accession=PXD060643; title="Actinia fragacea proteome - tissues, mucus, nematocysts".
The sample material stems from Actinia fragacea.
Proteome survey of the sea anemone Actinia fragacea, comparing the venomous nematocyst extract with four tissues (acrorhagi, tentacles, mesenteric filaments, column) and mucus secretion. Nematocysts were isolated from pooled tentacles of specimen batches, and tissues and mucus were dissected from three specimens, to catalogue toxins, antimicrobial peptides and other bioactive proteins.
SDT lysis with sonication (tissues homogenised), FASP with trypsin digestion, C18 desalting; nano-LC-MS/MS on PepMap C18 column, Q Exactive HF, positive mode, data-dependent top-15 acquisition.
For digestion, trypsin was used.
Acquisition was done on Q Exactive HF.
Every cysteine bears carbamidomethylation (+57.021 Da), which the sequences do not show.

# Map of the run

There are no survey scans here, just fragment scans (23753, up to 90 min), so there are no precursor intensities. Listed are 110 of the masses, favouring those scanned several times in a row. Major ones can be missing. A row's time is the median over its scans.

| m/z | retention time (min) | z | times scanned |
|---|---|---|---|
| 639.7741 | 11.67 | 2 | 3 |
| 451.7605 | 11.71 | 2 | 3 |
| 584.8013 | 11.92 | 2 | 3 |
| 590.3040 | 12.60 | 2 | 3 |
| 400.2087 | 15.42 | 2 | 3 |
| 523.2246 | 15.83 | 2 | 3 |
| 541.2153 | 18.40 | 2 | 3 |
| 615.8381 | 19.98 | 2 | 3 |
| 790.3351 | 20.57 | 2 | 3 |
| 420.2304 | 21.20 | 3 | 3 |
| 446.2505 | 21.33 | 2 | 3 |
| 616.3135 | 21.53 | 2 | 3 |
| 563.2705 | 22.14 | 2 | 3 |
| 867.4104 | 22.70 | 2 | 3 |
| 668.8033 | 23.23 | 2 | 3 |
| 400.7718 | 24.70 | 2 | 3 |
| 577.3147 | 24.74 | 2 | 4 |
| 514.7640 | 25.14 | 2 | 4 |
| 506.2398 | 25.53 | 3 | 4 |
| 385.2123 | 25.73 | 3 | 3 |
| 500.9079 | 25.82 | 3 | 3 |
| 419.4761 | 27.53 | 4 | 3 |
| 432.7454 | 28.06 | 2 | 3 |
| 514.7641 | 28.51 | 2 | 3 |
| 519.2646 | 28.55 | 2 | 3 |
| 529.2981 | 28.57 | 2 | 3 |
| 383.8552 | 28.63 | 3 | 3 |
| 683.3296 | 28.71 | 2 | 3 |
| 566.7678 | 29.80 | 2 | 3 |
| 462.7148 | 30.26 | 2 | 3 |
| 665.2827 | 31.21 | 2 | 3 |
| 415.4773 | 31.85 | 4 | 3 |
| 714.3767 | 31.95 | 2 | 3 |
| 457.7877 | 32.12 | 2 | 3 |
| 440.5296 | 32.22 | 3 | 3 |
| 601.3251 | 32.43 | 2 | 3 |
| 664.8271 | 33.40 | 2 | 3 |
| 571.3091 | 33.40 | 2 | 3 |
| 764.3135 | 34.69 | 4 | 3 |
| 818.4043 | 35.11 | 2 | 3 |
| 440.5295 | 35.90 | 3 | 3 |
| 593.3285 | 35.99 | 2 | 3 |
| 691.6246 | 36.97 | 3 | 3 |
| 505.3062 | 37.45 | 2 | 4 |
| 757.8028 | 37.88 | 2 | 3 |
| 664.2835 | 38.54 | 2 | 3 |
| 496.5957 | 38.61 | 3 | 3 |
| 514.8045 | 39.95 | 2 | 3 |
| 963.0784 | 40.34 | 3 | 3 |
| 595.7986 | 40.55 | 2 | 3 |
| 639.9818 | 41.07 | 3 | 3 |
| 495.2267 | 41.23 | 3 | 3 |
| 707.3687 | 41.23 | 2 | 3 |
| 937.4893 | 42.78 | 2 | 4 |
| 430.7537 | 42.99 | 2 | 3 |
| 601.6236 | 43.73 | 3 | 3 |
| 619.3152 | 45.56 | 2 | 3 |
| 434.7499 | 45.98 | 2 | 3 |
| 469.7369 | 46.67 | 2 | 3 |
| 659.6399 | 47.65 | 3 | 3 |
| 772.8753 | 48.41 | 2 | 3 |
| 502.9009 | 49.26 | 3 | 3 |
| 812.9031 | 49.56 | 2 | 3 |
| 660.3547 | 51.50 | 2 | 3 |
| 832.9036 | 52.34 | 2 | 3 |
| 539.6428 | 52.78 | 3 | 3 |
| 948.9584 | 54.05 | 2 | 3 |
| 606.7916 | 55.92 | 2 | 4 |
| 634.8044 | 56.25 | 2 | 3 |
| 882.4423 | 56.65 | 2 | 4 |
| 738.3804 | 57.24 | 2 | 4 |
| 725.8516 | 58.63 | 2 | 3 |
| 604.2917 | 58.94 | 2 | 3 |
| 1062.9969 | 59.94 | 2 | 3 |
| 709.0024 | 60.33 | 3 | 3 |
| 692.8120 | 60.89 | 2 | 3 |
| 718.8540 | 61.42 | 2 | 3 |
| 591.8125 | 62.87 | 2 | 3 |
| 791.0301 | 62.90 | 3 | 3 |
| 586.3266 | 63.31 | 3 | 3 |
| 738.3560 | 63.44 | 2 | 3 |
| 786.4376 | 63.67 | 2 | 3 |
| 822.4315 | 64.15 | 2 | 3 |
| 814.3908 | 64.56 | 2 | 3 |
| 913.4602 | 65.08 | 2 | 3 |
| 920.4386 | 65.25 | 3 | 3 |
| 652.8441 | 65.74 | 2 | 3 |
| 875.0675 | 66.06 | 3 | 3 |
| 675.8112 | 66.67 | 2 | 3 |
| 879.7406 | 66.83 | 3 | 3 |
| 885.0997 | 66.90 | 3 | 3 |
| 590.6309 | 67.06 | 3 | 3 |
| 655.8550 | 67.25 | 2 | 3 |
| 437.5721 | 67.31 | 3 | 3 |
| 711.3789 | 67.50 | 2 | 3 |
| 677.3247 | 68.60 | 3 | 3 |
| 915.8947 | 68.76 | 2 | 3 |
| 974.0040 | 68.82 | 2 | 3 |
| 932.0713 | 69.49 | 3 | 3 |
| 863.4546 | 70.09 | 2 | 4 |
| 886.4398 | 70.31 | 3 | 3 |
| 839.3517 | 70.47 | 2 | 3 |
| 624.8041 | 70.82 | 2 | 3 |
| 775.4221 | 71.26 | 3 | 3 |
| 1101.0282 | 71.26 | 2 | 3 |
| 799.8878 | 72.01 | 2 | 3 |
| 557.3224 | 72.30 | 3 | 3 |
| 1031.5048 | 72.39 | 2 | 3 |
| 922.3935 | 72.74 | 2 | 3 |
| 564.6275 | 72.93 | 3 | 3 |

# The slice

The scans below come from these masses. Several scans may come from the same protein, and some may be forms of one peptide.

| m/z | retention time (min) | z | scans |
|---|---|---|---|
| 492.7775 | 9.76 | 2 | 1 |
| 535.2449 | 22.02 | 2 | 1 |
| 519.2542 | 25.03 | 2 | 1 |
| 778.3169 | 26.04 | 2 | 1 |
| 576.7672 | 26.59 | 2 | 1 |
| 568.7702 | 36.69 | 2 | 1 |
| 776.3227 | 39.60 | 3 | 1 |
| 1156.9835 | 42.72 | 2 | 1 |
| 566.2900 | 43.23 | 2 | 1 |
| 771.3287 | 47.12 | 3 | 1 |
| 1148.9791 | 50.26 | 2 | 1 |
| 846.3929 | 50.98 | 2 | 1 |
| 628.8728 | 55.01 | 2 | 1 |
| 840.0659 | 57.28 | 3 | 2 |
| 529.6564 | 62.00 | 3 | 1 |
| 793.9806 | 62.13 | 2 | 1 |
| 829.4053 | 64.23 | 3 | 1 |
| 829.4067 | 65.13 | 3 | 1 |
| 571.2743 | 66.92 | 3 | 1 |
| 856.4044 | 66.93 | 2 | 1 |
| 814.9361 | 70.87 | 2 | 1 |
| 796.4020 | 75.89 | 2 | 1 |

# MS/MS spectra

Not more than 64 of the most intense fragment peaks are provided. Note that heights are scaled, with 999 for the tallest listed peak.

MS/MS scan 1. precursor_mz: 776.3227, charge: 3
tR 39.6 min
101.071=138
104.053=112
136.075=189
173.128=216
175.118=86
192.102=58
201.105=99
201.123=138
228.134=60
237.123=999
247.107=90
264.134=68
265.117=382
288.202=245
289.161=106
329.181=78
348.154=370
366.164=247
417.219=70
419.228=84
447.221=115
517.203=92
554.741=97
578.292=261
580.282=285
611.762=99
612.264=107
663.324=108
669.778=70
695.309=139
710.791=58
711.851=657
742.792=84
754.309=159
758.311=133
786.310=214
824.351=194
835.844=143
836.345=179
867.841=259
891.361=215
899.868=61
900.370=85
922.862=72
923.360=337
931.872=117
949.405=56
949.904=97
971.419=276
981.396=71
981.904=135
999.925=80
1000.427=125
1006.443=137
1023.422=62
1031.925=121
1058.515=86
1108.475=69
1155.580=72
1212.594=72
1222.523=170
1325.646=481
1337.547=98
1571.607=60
Rank 1: TYTVQYSM[Oxidation]DGGHFEDYQGGR
Certainty: very likely
Lower-ranked matches: none found
Protein: Uncharacterized protein LOC116298543 (LOC116298543, A0A6P8ICS9, Actinia tenebrosa)
Fragment matches: imm Q (101.071), imm M (104.053), imm Y (136.075), TV-CO internal (173.128), y1 (175.118), TV internal (201.123), VQ internal (228.134), a2 (237.123), b2-H2O (247.107), b2 (265.117), y3 (289.161), TVQ internal (329.181), y6++ (348.154), b3 (366.164), y4 (417.219), b4-H2O (447.221), y9++ (554.741), y5 (580.282), y11++ (611.762), y11++ iso1 (612.264), b12-H2O++ (669.778), y6 (695.309), y13-CH4SO++ (710.791), y13++ (742.792), y14-CH4SO++ (754.309), y14++ (786.310), y7 (824.351), y15-CH4SO++ (835.844), y15-CH4SO++ iso1 (836.345), y15++ (867.841), y16-CH4SO++ (899.868), y16-CH4SO++ iso1 (900.370), y16-H2O++ (922.862), y16-NH3++ (923.360), y16++ (931.872), y17-CH4SO++ (949.405), y17-CH4SO++ iso1 (949.904), y8 (971.419), y17++ (981.396), y17++ iso1 (981.904), y18-CH4SO++ (999.925), y18-CH4SO++ iso1 (1000.427), y18-NH3++ (1023.422), y18++ (1031.925), y9 (1108.475), y11 (1222.523), y12 (1337.547), y14 (1571.607)

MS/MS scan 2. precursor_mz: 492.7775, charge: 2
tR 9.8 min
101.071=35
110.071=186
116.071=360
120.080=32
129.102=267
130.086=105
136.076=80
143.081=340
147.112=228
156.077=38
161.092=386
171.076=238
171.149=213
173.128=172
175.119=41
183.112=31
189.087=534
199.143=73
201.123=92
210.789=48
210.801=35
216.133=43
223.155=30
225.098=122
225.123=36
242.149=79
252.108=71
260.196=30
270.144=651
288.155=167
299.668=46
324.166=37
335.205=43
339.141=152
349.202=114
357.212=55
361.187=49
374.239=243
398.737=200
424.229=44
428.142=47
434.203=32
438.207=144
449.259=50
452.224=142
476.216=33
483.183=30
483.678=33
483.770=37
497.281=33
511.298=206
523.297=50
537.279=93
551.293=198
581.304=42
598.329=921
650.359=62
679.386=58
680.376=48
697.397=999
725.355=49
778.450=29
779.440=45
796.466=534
Rank 1: STVVSHNLK
Certainty: near certain
Lower-ranked matches: none found
Protein: Uncharacterized protein LOC116298543 (LOC116298543, A0A6P8ICS9, Actinia tenebrosa)
Fragment matches: imm H (110.071), y1-H2O (129.102), y1-NH3 (130.086), y1 (147.112), a2 (161.092), b2-H2O (171.076), VV-CO internal (171.149), TV-CO internal (173.128), TV-H2O internal (183.112), b2 (189.087), VV internal (199.143), TV internal (201.123), SH internal (225.098), HN internal (252.108), y2 (260.196), b3-H2O (270.144), b3 (288.155), y5++ (299.668), VSH internal (324.166), SHN internal (339.141), y6++ (349.202), y3-NH3 (357.212), y3 (374.239), y7++ (398.737), VSHN internal (438.207), y8++ (449.259), SHNL internal (452.224), precursor-H2O++ (483.770), y4 (511.298), y5-NH3 (581.304), y5 (598.329), y6-H2O (679.386), y6-NH3 (680.376), y6 (697.397), b7 (725.355), y7-H2O (778.450), y7-NH3 (779.440), y7 (796.466)

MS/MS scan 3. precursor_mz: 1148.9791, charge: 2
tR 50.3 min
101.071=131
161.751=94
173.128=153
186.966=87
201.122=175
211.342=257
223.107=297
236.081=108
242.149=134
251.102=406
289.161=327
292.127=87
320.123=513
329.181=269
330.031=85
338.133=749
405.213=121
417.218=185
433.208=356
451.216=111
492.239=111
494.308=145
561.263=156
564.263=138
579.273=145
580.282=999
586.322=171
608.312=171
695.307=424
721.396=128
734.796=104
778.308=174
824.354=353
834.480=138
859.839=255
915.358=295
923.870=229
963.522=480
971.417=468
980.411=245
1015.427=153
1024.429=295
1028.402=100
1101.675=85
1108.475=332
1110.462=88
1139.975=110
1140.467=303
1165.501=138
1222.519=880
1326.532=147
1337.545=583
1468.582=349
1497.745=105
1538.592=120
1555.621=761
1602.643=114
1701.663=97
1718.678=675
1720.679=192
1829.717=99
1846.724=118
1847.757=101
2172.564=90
Rank 1: TYAVQYSM[Oxidation]DGGHFEDYQGGR
Certainty: near certain
Lower-ranked matches: none found
Protein: Uncharacterized protein LOC116298543 (LOC116298543, A0A6P8ICS9, Actinia tenebrosa)
Fragment matches: imm Q (101.071), y3 (289.161), y4 (417.218), y5 (580.282), y6 (695.307), y7 (824.354), y8 (971.417), y9 (1108.475), precursor-H2O++ (1139.975), precursor-NH3++ (1140.467), y10 (1165.501), y11 (1222.519), b12 (1326.532), y12 (1337.545), b14 (1602.643)

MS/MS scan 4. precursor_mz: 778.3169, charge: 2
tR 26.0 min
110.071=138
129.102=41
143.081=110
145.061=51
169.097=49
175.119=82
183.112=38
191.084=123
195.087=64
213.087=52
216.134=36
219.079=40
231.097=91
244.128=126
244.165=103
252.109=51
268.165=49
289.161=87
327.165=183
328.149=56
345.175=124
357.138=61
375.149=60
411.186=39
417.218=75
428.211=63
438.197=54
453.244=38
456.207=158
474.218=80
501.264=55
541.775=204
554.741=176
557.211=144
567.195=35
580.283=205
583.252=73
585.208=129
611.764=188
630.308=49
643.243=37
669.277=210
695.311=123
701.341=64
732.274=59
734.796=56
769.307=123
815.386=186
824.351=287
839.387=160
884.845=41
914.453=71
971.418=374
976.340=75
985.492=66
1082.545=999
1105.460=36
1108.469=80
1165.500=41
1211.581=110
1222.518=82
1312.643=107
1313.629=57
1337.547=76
Compared with scan 3, the neutral mass is about 741.32 Da lighter. The peaks in common include scan 3's y5, y6, y7, y8, y9, y10, y11 and y12. Shifted by that mass: that scan's b12 to 585.208 (b6 here).
Rank 1: SMDGGHFEDYQGGR
Certainty: near certain
Lower-ranked matches: none found
Protein: Uncharacterized protein LOC116298543 (LOC116298543, A0A6P8ICS9, Actinia tenebrosa)
Fragment matches: imm H (110.071), y1 (175.119), a2 (191.084), GH internal (195.087), b2 (219.079), GGH internal (252.109), y3 (289.161), y4 (417.218), y9++ (554.741), a6 (557.211), b6-H2O (567.195), y5 (580.283), y10++ (583.252), b6 (585.208), y11++ (611.764), y12++ (669.277), y6 (695.311), b7 (732.274), y13++ (734.796), precursor-H2O++ (769.307), y7 (824.351), y8 (971.418), b9 (976.340), y9 (1108.469), y10 (1165.500), y11 (1222.518), y12 (1337.547)

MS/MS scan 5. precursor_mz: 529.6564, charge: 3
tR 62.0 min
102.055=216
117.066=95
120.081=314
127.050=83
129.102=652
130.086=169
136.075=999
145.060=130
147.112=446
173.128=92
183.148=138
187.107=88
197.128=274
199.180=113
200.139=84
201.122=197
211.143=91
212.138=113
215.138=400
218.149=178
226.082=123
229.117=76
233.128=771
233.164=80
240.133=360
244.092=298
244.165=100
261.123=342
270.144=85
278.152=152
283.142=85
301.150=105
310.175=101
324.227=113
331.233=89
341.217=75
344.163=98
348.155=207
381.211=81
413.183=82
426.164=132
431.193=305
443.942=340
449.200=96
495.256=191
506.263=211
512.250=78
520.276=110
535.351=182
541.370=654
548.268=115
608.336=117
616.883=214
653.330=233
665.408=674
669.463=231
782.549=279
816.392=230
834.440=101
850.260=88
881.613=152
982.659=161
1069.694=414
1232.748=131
Rank 1: GSLPYSTVLKPLLAK
Certainty: near certain
Lower-ranked matches: none found
Protein: Uncharacterized protein LOC116298543 (LOC116298543, A0A6P8ICS9, Actinia tenebrosa)
Fragment matches: a2 (117.066), b2-H2O (127.050), y1-H2O (129.102), y1-NH3 (130.086), imm Y (136.075), b2 (145.060), y1 (147.112), LP-CO internal (183.148), y2-H2O (200.139), y2-NH3 (201.122), LP internal (211.143), y2 (218.149), PY-CO internal (233.128), b3-H2O (240.133), PY internal (261.123), PLL internal (324.227), y3 (331.233), PYS internal (348.155), y12+++ (443.942), PYST internal (449.200), y10++ (535.351), y5 (541.370), PYSTV internal (548.268), y11++ (616.883), y12++ (665.408), y6 (669.463), y7 (782.549), y8 (881.613), y9 (982.659), y10 (1069.694), y11 (1232.748)

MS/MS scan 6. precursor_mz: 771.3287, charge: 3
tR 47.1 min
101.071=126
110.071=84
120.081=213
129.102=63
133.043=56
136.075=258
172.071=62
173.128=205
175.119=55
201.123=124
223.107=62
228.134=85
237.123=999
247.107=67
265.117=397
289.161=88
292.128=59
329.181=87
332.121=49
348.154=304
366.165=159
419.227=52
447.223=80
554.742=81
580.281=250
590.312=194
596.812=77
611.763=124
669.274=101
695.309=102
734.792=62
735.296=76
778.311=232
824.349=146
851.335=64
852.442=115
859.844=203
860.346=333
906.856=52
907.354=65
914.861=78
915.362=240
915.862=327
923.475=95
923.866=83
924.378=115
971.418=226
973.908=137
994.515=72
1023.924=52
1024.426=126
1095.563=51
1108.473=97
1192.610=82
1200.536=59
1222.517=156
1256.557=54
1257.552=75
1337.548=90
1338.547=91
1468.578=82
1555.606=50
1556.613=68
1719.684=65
Rank 1: TYTVQYSMDGGHFEDYQGGR at M+1
Certainty: very likely
Lower-ranked matches: none found
Protein: Uncharacterized protein LOC116298543 (LOC116298543, A0A6P8ICS9, Actinia tenebrosa)
Fragment matches: imm Q (101.071), imm H (110.071), imm F (120.081), imm Y (136.075), TV-CO internal (173.128), y1 (175.119), TV internal (201.123), VQ internal (228.134), a2 (237.123), b2-H2O (247.107), b2 (265.117), y3 (289.161), QY internal (292.128), TVQ internal (329.181), y6++ (348.154), b3 (366.165), b4-H2O (447.223), y9++ (554.742), y5 (580.281), y11++ (611.763), y12++ (669.274), y6 (695.309), y13++ (734.792), y13++ iso1 (735.296), y14++ (778.311), y7 (824.349), y15-NH3++ (851.335), y15++ (859.844), y15++ iso1 (860.346), y16-H2O++ (914.861), y16-NH3++ (915.362), y16-NH3++ iso1 (915.862), y16++ (923.866), y8 (971.418), y18++ (1023.924), y18++ iso1 (1024.426), y9 (1108.473), y11 (1222.517), y12 (1337.548), y12 iso1 (1338.547), y13 (1468.578), y14 (1555.606), y14 iso1 (1556.613)

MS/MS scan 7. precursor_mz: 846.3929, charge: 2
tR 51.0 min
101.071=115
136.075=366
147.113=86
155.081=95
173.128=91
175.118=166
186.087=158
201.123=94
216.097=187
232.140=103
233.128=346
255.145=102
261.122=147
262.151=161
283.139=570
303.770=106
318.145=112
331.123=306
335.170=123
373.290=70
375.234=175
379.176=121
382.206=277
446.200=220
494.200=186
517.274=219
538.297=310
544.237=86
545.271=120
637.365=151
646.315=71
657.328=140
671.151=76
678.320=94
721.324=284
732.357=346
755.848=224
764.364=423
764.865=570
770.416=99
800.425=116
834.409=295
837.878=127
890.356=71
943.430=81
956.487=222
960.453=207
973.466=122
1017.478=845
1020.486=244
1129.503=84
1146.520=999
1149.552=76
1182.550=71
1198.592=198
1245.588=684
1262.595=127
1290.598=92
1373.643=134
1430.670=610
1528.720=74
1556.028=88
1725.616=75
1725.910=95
Rank 1: TNDVNQWIQVDM[Oxidation]GR
Certainty: near certain
Lower-ranked matches: none found
Protein: Uncharacterized protein LOC116298543 (LOC116298543, A0A6P8ICS9, Actinia tenebrosa)
Fragment matches: imm Q (101.071), y1 (175.118), b2 (216.097), y2 (232.140), b3 (331.123), y3 (379.176), y4 (494.200), b5 (544.237), y6-CH4SO (657.328), y6 (721.324), y7-CH4SO (770.416), y7 (834.409), precursor-NH3++ (837.878), y8-CH4SO (956.487), y8 (1020.486), b10 (1198.592), y10 (1262.595)

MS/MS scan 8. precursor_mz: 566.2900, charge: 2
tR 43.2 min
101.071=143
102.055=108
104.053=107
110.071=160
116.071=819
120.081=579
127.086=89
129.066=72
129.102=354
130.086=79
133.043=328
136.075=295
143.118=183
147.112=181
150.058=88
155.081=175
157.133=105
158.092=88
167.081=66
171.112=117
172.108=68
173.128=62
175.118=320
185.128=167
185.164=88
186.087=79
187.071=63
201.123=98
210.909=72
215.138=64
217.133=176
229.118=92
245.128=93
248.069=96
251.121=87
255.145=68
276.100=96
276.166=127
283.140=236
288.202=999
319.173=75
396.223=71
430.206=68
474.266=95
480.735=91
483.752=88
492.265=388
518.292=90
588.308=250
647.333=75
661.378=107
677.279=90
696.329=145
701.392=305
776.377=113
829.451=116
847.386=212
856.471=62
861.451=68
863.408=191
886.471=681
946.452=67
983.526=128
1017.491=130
Rank 1: LKDILDASCP
Certainty: toss-up
Lower-ranked matches: IAVGIDNESGR at M+1 - long shot
Protein: Uncharacterized protein LOC116298543 (LOC116298543, A0A6P8ICS9, Actinia tenebrosa), if the peptide is right
Fragment matches (first sequence): y1 (116.071), imm C(cam) (133.043), y2 (276.100), b8 (856.471)
Looks chimeric with: FPGQLNADLR (2+), giving y1 (175.118), b2 (245.128), y2 (288.202), b4 (430.206), y4 (474.266), y5 (588.308), y6 (701.392), y7 (829.451), y8 (886.471), y9 (983.526)

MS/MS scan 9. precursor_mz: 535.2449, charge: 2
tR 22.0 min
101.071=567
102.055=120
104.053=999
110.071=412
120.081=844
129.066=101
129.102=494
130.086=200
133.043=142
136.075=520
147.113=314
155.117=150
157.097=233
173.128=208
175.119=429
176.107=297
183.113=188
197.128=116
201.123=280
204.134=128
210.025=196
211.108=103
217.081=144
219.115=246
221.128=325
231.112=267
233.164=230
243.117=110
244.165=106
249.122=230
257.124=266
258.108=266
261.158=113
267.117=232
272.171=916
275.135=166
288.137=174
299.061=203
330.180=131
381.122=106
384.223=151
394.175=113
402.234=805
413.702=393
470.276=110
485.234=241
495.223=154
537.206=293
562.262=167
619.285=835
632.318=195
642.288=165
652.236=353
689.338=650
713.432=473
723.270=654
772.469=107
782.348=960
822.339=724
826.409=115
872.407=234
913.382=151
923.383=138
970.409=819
Rank 1: VGMYGCPTGK
Certainty: near certain
Lower-ranked matches: none found
Protein: Uncharacterized protein LOC116298543 (LOC116298543, A0A6P8ICS9, Actinia tenebrosa)
Fragment matches: imm M (104.053), a2 (129.102), y1-NH3 (130.086), imm C(cam) (133.043), imm Y (136.075), y1 (147.113), b2 (157.097), y2 (204.134), b3 (288.137), YGC internal (381.122), y4-H2O (384.223), y4 (402.234), y5 (562.262), y6 (619.285), y7 (782.348), y8 (913.382), y9 (970.409)

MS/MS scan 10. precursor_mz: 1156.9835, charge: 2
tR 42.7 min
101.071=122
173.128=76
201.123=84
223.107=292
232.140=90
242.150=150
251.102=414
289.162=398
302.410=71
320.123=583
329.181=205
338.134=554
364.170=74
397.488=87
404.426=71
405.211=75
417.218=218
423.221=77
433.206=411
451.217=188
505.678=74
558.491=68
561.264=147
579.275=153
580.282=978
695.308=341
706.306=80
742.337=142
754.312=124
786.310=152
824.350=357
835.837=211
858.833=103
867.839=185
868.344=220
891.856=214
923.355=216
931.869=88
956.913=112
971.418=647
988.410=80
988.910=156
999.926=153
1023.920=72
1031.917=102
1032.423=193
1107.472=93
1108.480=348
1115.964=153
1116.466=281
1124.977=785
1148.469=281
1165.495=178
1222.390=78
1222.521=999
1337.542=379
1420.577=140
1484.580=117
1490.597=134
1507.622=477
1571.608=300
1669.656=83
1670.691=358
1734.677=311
Rank 1: TYTVQ[Deamidated]YSMDGGHFEDYQGGR at M+1
Certainty: toss-up
Lower-ranked matches: TYTVQYSMDGGHFEDYQGGR at M+2 - toss-up
Protein: Uncharacterized protein LOC116298543 (LOC116298543, A0A6P8ICS9, Actinia tenebrosa)
Fragment matches (first sequence): imm Q (101.071), y2 (232.140), y3 (289.162), y4 (417.218), y5 (580.282), y6 (695.308), y7 (824.350), y8 (971.418), b18-H2O++ (1031.917), b18-H2O++ iso1 (1032.423), y9 (1108.480), y10-NH3 (1148.469), y10 (1165.495), y11 (1222.521), y12 (1337.542)

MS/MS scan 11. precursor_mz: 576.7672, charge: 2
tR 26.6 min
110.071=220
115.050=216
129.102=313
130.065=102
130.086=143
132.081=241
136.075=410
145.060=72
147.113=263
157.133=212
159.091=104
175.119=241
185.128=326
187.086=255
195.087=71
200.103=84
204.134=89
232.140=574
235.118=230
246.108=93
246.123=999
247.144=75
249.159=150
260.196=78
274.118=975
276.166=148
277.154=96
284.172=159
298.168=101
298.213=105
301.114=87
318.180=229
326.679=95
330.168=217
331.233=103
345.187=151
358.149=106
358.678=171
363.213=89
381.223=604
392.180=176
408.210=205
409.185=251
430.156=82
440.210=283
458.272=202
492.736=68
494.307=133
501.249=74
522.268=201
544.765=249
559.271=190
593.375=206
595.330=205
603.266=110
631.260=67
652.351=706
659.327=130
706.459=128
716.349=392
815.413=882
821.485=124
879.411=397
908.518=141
Rank 1: SWYGHISM[Oxidation]R
Certainty: near certain
Lower-ranked matches: none found
Protein: Uncharacterized protein LOC116298543 (LOC116298543, A0A6P8ICS9, Actinia tenebrosa)
Fragment matches: imm H (110.071), imm Y (136.075), imm W (159.091), y1 (175.119), a2 (246.123), b2 (274.118), y5-CH4SO++ (298.168), y6-CH4SO++ (326.679), y5++ (330.168), y3-CH4SO (345.187), YGH internal (358.149), y6++ (358.678), y7-CH4SO++ (408.210), y3 (409.185), y7++ (440.210), y4-CH4SO (458.272), y4 (522.268), precursor-CH4SO++ (544.765), y5-CH4SO (595.330), a5 (603.266), b5 (631.260), y6-CH4SO (652.351), y5 (659.327), y6 (716.349), y7-CH4SO (815.413), y7 (879.411)
Looks chimeric with: SGTSDIVLPHK (2+), giving b2 (145.060), y1 (147.113), b3 (246.108), y2 (284.172), y3 (381.223), y4 (494.307), y5 (593.375), y6 (706.459), y7 (821.485), y8 (908.518)

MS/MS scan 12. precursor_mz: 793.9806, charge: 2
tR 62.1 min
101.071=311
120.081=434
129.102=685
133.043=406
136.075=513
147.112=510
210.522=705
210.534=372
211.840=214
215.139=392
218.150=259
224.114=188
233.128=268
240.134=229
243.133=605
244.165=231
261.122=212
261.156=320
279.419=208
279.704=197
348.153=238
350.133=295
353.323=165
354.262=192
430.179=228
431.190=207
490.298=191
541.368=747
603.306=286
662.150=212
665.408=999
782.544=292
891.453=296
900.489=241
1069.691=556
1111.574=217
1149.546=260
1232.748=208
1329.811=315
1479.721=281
The same neutral mass as scan 5, at another charge and at about the same time. Recurring here: scan 5's y1, y2, y5, y7, y10, y11 and y12++.
Rank 1: GSLPYSTVLKPLLAK
Certainty: near certain
Lower-ranked matches: none found
Protein: Uncharacterized protein LOC116298543 (LOC116298543, A0A6P8ICS9, Actinia tenebrosa)
Fragment matches: y1-H2O (129.102), imm Y (136.075), y1 (147.112), y2 (218.150), b3-H2O (240.134), PYS internal (348.153), y5 (541.368), y12++ (665.408), y7 (782.544), y10 (1069.691), y11 (1232.748), y12 (1329.811)

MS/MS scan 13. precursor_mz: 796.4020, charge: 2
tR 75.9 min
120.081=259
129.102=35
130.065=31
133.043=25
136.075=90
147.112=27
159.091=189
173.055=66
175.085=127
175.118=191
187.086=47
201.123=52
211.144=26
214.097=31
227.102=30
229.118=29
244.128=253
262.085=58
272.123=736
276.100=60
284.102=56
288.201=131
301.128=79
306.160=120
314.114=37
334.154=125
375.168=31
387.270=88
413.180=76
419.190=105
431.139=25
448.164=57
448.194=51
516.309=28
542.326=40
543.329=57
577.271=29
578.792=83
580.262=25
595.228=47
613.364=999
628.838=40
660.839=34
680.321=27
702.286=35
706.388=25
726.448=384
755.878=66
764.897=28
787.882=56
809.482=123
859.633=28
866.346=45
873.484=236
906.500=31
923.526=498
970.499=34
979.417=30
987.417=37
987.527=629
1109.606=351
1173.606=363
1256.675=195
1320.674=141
Rank 1: DGVFWNM[Oxidation]LPEVLR
Certainty: near certain
Lower-ranked matches: none found
Protein: Uncharacterized protein LOC116298543 (LOC116298543, A0A6P8ICS9, Actinia tenebrosa)
Fragment matches: imm F (120.081), imm W (159.091), b2 (173.055), y1 (175.118), EV-CO internal (201.123), LP internal (211.144), PE internal (227.102), EV internal (229.118), a3 (244.128), NM[Oxidation] internal (262.085), b3 (272.123), y2 (288.201), WN internal (301.128), FW-CO internal (306.160), FW internal (334.154), NM[Oxidation]L internal (375.168), y3 (387.270), b4 (419.190), WNM[Oxidation] internal (448.164), FWN internal (448.194), y4 (516.309), y9-NH3++ (578.792), FWNM[Oxidation] internal (595.228), y5 (613.364), y10-CH4SO++ (628.838), y10++ (660.839), b6-NH3 (702.286), y6 (726.448), precursor-NH3++ (787.882), y7-CH4SO (809.482), b7 (866.346), y7 (873.484), y8-CH4SO (923.526), y8-NH3 (970.499), y8 (987.527), y9-CH4SO (1109.606), y9 (1173.606), y10-CH4SO (1256.675), y10 (1320.674)

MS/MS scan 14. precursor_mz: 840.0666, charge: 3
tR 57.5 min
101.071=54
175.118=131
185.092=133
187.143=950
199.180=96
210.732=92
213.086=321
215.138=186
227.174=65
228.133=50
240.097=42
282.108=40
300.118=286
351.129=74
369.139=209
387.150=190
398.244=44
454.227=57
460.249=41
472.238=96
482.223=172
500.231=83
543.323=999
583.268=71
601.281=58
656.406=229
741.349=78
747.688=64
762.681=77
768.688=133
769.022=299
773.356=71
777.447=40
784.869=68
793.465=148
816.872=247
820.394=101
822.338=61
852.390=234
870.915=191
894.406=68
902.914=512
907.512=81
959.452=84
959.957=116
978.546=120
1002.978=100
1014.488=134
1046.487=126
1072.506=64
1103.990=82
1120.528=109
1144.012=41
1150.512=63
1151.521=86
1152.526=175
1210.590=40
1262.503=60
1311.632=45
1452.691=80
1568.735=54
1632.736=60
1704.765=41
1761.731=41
Rank 1: TIPDSSITASSM[Oxidation]WNANHSP[Oxidation]SRAR
Certainty: long shot
Lower-ranked matches: TIPDSSITASSM[Oxidation]W[Oxidation]NANHSPSRAR - long shot; TIPDSSITASSM[Oxidation]WNANH[Oxidation]SPSRAR - long shot
Protein: Uncharacterized protein LOC116298543 (LOC116298543, A0A6P8ICS9, Actinia tenebrosa), if the peptide is right
Fragment matches (first sequence): y1 (175.118), a2 (187.143), b2 (215.138), PDS-H2O internal (282.108), PDS internal (300.118), PDSS internal (387.150), b6-H2O (583.268), b6 (601.281), y21+++ (768.688), y21+++ iso1 (769.022), y13++ (773.356), y14-CH4SO++ (784.869), y14++ (816.872), y15-CH4SO++ (820.394), y15++ (852.390), y16-CH4SO++ (870.915), y16-NH3++ (894.406), y16++ (902.914), y17++ (959.452), y17++ iso1 (959.957), y18++ (1002.978), y19-CH4SO++ (1014.488), y19++ (1046.487), y20++ (1103.990), y21-CH4SO++ (1120.528), y21-NH3++ (1144.012), y21++ (1152.526), y11 (1311.632), y14-CH4SO (1568.735), y14 (1632.736)

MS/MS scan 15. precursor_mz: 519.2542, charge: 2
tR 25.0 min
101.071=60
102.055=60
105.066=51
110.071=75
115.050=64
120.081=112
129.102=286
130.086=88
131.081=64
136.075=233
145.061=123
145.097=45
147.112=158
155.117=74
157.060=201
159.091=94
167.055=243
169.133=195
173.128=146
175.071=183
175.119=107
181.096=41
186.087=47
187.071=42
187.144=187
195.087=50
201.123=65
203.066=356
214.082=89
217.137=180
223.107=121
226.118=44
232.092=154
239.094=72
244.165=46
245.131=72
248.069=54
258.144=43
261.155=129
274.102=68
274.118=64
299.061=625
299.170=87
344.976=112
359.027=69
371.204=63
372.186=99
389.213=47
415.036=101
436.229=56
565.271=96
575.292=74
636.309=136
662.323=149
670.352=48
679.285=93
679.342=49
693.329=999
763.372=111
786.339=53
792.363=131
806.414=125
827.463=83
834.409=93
Rank 1: SGSIGAENFR
Certainty: near certain
Lower-ranked matches: none found
Protein: Uncharacterized protein LOC116298543 (LOC116298543, A0A6P8ICS9, Actinia tenebrosa)
Fragment matches: imm E (102.055), imm F (120.081), b2 (145.061), y1 (175.119), b3-H2O (214.082), b3 (232.092), GSI internal (258.144), y3 (436.229), y4 (565.271), y5 (636.309), y6 (693.329), y7 (806.414)

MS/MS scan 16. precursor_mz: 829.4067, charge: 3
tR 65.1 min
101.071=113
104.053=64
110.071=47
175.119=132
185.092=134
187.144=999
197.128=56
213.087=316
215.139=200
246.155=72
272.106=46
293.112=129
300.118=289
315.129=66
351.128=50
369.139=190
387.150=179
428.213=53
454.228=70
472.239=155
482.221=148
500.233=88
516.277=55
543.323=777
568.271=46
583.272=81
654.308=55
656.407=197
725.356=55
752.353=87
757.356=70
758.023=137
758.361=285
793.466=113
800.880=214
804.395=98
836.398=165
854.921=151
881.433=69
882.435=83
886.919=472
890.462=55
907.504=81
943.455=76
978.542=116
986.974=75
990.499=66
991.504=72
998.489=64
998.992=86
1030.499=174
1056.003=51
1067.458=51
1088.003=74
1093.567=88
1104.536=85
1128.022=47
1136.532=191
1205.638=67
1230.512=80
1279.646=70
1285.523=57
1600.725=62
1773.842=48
Rank 1: TIPDSSITASSMWNANHSPSRAR
Certainty: very likely
Lower-ranked matches: none found
Protein: Uncharacterized protein LOC116298543 (LOC116298543, A0A6P8ICS9, Actinia tenebrosa)
Fragment matches: imm M (104.053), imm H (110.071), y1 (175.119), a2 (187.144), b2-H2O (197.128), b2 (215.139), y2 (246.155), PDS internal (300.118), PDSS internal (387.150), y8-NH3++ (454.228), PDSSI internal (500.233), b6-H2O (583.272), y13++ (757.356), y21+++ (758.023), y21+++ iso1 (758.361), y14++ (800.880), y15++ (836.398), y16++ (886.919), y17++ (943.455), y18++ (986.974), y19++ (1030.499), y20++ (1088.003), y21-NH3++ (1128.022), y21++ (1136.532), y14 (1600.725)

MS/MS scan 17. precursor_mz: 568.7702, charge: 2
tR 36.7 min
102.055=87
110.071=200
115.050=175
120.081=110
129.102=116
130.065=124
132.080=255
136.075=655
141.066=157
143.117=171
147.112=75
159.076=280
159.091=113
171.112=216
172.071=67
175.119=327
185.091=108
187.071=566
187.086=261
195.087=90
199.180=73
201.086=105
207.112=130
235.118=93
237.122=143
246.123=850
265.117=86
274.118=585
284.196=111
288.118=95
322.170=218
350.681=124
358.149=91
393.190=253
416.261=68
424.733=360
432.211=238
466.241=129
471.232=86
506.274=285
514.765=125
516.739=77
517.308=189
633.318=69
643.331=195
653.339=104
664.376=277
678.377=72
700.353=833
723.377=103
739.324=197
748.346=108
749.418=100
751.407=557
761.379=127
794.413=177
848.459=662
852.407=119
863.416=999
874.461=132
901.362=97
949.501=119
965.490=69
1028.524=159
Relative to scan 11, this peptide measures about 15.99 Da lighter. Recurring here: that scan's b2 and y1. Moved by the same mass, divided by the ion's charge: scan 11's y3 to 393.190, y4 to 506.274, y5 to 643.331, y5++ to 322.170, y6 to 700.353.
Rank 1: SWYGHISMR
Certainty: near certain
Lower-ranked matches: none found
Protein: Uncharacterized protein LOC116298543 (LOC116298543, A0A6P8ICS9, Actinia tenebrosa)
Fragment matches: imm H (110.071), imm Y (136.075), imm W (159.091), y1 (175.119), GH internal (195.087), a2 (246.123), b2 (274.118), y5++ (322.170), y6++ (350.681), YGH internal (358.149), y3 (393.190), y7++ (432.211), YGHI internal (471.232), y4 (506.274), y8-NH3++ (516.739), y5 (643.331), y6 (700.353), y7 (863.416)
Looks chimeric with: GETPSFTQIR (2+), giving b2 (187.071), b3 (288.118), y3 (416.261), y4 (517.308), y5 (664.376), y6 (751.407), y7 (848.459), y8 (949.501)

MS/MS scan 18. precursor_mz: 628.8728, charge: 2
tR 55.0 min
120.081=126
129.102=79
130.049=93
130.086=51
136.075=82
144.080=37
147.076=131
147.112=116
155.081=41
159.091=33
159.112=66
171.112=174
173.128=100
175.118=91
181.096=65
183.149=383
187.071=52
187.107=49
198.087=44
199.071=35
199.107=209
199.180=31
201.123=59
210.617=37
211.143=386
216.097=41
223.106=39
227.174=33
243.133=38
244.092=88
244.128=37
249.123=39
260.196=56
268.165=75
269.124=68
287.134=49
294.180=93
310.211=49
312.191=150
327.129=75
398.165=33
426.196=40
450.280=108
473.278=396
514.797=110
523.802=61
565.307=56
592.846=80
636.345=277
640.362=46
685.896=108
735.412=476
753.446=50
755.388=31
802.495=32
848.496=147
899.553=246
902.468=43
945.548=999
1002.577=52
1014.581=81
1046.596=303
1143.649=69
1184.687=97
Rank 1: LPTPIVAQYVR
Certainty: near certain
Lower-ranked matches: none found
Protein: Uncharacterized protein LOC116298543 (LOC116298543, A0A6P8ICS9, Actinia tenebrosa)
Fragment matches: imm Y (136.075), VA internal (171.112), y1 (175.118), PT-H2O internal (181.096), a2 (183.149), PT internal (199.107), b2 (211.143), b3-H2O (294.180), PIV internal (310.211), b3 (312.191), y8++ (473.278), y9-H2O++ (514.797), y9++ (523.802), y4 (565.307), y5 (636.345), y6 (735.412), y7 (848.496), y8 (945.548), y9 (1046.596), y10 (1143.649)

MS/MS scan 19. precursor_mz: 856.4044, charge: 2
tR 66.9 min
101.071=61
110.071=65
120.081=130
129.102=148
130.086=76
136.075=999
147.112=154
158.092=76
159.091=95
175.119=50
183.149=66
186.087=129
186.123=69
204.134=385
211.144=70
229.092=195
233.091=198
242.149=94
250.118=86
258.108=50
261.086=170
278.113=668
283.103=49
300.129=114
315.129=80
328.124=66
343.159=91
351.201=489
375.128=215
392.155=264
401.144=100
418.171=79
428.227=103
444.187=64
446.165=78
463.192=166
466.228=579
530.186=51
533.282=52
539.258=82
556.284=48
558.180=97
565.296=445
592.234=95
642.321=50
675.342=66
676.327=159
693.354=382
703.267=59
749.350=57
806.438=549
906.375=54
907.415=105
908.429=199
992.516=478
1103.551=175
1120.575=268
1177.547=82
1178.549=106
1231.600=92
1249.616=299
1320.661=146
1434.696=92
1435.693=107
Rank 1: YNNAEQWLQVDFGK
Certainty: near certain
Lower-ranked matches: none found
Protein: Uncharacterized protein LOC116298543 (LOC116298543, A0A6P8ICS9, Actinia tenebrosa)
Fragment matches: imm Q (101.071), imm F (120.081), y1-H2O (129.102), y1-NH3 (130.086), imm Y (136.075), y1 (147.112), NA-CO internal (158.092), imm W (159.091), NA internal (186.087), y2-H2O (186.123), y2 (204.134), NN internal (229.092), LQ internal (242.149), a2 (250.118), EQ internal (258.108), b2-NH3 (261.086), b2 (278.113), NNA internal (300.129), NAE internal (315.129), QVD internal (343.159), y3 (351.201), b3-NH3 (375.128), b3 (392.155), QWL internal (428.227), EQW internal (444.187), b4-NH3 (446.165), b4 (463.192), y4 (466.228), QWLQ internal (556.284), y5 (565.296), b5 (592.234), y6-H2O (675.342), y6-NH3 (676.327), y6 (693.354), b6-NH3 (703.267), y7 (806.438), b7 (906.375), y8 (992.516), y9-NH3 (1103.551), y9 (1120.575), y10-H2O (1231.600), y10 (1249.616), y11 (1320.661), y12 (1434.696), y12 iso1 (1435.693)

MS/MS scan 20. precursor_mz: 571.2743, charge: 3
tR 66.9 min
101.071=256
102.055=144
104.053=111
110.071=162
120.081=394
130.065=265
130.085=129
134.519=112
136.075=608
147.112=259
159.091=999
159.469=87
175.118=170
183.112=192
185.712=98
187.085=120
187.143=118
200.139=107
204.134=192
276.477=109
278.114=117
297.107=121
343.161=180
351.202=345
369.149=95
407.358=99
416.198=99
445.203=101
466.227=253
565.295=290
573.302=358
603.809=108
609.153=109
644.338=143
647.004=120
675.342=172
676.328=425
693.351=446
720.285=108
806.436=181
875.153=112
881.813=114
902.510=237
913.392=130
The same neutral mass as scan 19, at another charge and at about the same time. Recurring here: scan 19's b2, y1, y2, y3, y4, y5, y6 and y7.
Rank 1: YNNAEQWLQVDFGK
Certainty: near certain
Lower-ranked matches: none found
Protein: Uncharacterized protein LOC116298543 (LOC116298543, A0A6P8ICS9, Actinia tenebrosa)
Fragment matches: imm Q (101.071), imm E (102.055), imm F (120.081), y1-NH3 (130.085), imm Y (136.075), y1 (147.112), imm W (159.091), y2 (204.134), b2 (278.114), QVD internal (343.161), y3 (351.202), y4 (466.227), y5 (565.295), y6-H2O (675.342), y6-NH3 (676.328), y6 (693.351), b6 (720.285), y7 (806.436)

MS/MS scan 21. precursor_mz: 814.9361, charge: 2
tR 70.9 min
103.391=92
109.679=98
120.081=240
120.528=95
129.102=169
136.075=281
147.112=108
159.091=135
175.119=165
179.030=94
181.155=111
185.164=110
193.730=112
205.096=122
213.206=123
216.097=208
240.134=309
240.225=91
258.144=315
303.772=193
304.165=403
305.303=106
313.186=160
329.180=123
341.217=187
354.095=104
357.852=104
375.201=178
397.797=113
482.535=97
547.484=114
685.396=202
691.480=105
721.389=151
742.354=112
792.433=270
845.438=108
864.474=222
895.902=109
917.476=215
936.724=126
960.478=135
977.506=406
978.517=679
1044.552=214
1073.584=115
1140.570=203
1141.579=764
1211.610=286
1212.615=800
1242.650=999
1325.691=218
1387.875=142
Rank 1: FGVIAYNAAANTIFR at M+1
Certainty: near certain
Lower-ranked matches: none found
Protein: Uncharacterized protein LOC116298543 (LOC116298543, A0A6P8ICS9, Actinia tenebrosa)
Fragment matches: imm F (120.081), imm Y (136.075), y1 (175.119), b2 (205.096), b3 (304.165), NTI internal (329.180), GVIA internal (341.217), y6 (721.389), y7 (792.433), b10-H2O (960.478), y9 (977.506), b10 (978.517), y10 (1140.570), y10 iso1 (1141.579), y11 (1211.610), y11 iso1 (1212.615)

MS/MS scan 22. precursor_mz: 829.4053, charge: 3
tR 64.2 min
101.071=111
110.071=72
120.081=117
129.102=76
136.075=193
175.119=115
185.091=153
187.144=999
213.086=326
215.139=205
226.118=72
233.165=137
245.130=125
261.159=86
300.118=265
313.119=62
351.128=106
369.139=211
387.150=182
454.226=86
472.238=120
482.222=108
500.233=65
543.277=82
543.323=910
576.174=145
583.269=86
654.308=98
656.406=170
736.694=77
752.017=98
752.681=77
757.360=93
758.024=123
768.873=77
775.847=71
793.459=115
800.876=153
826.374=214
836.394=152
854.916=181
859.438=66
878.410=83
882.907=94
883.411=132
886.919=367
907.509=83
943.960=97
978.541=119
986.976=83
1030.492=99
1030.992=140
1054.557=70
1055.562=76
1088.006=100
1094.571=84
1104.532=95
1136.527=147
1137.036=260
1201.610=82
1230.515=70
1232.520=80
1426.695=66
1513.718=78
The same precursor as scan 16. The peaks in common include scan 16's y14++, y15++, y16++, y18++, y19++, y20++, y21++ and y21+++.
Rank 1: TIPDSSITASSMWNANHSPSRAR
Certainty: very likely
Lower-ranked matches: none found
Protein: Uncharacterized protein LOC116298543 (LOC116298543, A0A6P8ICS9, Actinia tenebrosa)
Fragment matches: imm H (110.071), y1 (175.119), a2 (187.144), b2 (215.139), PDS internal (300.118), PDSS internal (387.150), y8-NH3++ (454.226), PDSSI internal (500.233), b6-H2O (583.269), y13++ (757.360), y21+++ (758.024), y14++ (800.876), y15++ (836.394), y16-NH3++ (878.410), y16++ (886.919), y18++ (986.976), y19++ (1030.492), y19++ iso1 (1030.992), y20++ (1088.006), y21++ (1136.527), y21++ iso1 (1137.036), y13 (1513.718)

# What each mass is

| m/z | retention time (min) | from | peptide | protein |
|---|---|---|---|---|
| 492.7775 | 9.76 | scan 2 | STVVSHNLK | Uncharacterized protein LOC116298543 (A0A6P8ICS9) |
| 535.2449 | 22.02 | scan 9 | VGMYGCPTGK | Uncharacterized protein LOC116298543 (A0A6P8ICS9) |
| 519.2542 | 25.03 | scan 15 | SGSIGAENFR | Uncharacterized protein LOC116298543 (A0A6P8ICS9) |
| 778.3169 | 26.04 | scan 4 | SMDGGHFEDYQGGR | Uncharacterized protein LOC116298543 (A0A6P8ICS9) |
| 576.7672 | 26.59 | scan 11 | SWYGHISM[Oxidation]R | Uncharacterized protein LOC116298543 (A0A6P8ICS9) |
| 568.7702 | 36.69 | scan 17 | SWYGHISMR | Uncharacterized protein LOC116298543 (A0A6P8ICS9) |
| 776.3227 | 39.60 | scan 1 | TYTVQYSM[Oxidation]DGGHFEDYQGGR | Uncharacterized protein LOC116298543 (A0A6P8ICS9) |
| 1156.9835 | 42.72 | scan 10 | TYTVQ[Deamidated]YSMDGGHFEDYQGGR at M+1 (uncertain) | Uncharacterized protein LOC116298543 (A0A6P8ICS9) |
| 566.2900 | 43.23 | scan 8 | LKDILDASCP (uncertain) | Uncharacterized protein LOC116298543 (A0A6P8ICS9), if the peptide is right |
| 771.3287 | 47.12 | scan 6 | TYTVQYSMDGGHFEDYQGGR at M+1 | Uncharacterized protein LOC116298543 (A0A6P8ICS9) |
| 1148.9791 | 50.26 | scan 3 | TYAVQYSM[Oxidation]DGGHFEDYQGGR | Uncharacterized protein LOC116298543 (A0A6P8ICS9) |
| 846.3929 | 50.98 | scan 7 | TNDVNQWIQVDM[Oxidation]GR | Uncharacterized protein LOC116298543 (A0A6P8ICS9) |
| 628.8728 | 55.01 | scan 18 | LPTPIVAQYVR | Uncharacterized protein LOC116298543 (A0A6P8ICS9) |
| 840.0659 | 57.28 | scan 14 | TIPDSSITASSM[Oxidation]WNANHSP[Oxidation]SRAR (only a guess) | Uncharacterized protein LOC116298543 (A0A6P8ICS9), if the peptide is right |
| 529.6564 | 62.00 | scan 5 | GSLPYSTVLKPLLAK | Uncharacterized protein LOC116298543 (A0A6P8ICS9) |
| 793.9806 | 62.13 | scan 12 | GSLPYSTVLKPLLAK | Uncharacterized protein LOC116298543 (A0A6P8ICS9) |
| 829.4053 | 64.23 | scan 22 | TIPDSSITASSMWNANHSPSRAR | Uncharacterized protein LOC116298543 (A0A6P8ICS9) |
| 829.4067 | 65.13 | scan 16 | TIPDSSITASSMWNANHSPSRAR | Uncharacterized protein LOC116298543 (A0A6P8ICS9) |
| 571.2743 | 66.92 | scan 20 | YNNAEQWLQVDFGK | Uncharacterized protein LOC116298543 (A0A6P8ICS9) |
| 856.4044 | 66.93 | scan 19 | YNNAEQWLQVDFGK | Uncharacterized protein LOC116298543 (A0A6P8ICS9) |
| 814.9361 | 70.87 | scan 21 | FGVIAYNAAANTIFR at M+1 | Uncharacterized protein LOC116298543 (A0A6P8ICS9) |
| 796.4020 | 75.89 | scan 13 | DGVFWNM[Oxidation]LPEVLR | Uncharacterized protein LOC116298543 (A0A6P8ICS9) |

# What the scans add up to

- Scans 1, 2, 3, 4, 5, 6, 7, 9, 10, 11, 12, 13, 15, 16, 17, 18, 19, 20, 21 and 22: 14 peptides of Uncharacterized protein LOC116298543 (LOC116298543, A0A6P8ICS9, Actinia tenebrosa). These scans cover residues 1628-1650, 1667-1680, 1701-1720, 1751-1759, 1826-1839, 1868-1880, 1886-1894, 2016-2035, 2208-2218, 2232-2241, 2261-2270, 2292-2306 and 2371-2385 of its 2433 residues. Scans 8 and 14 may belong here too.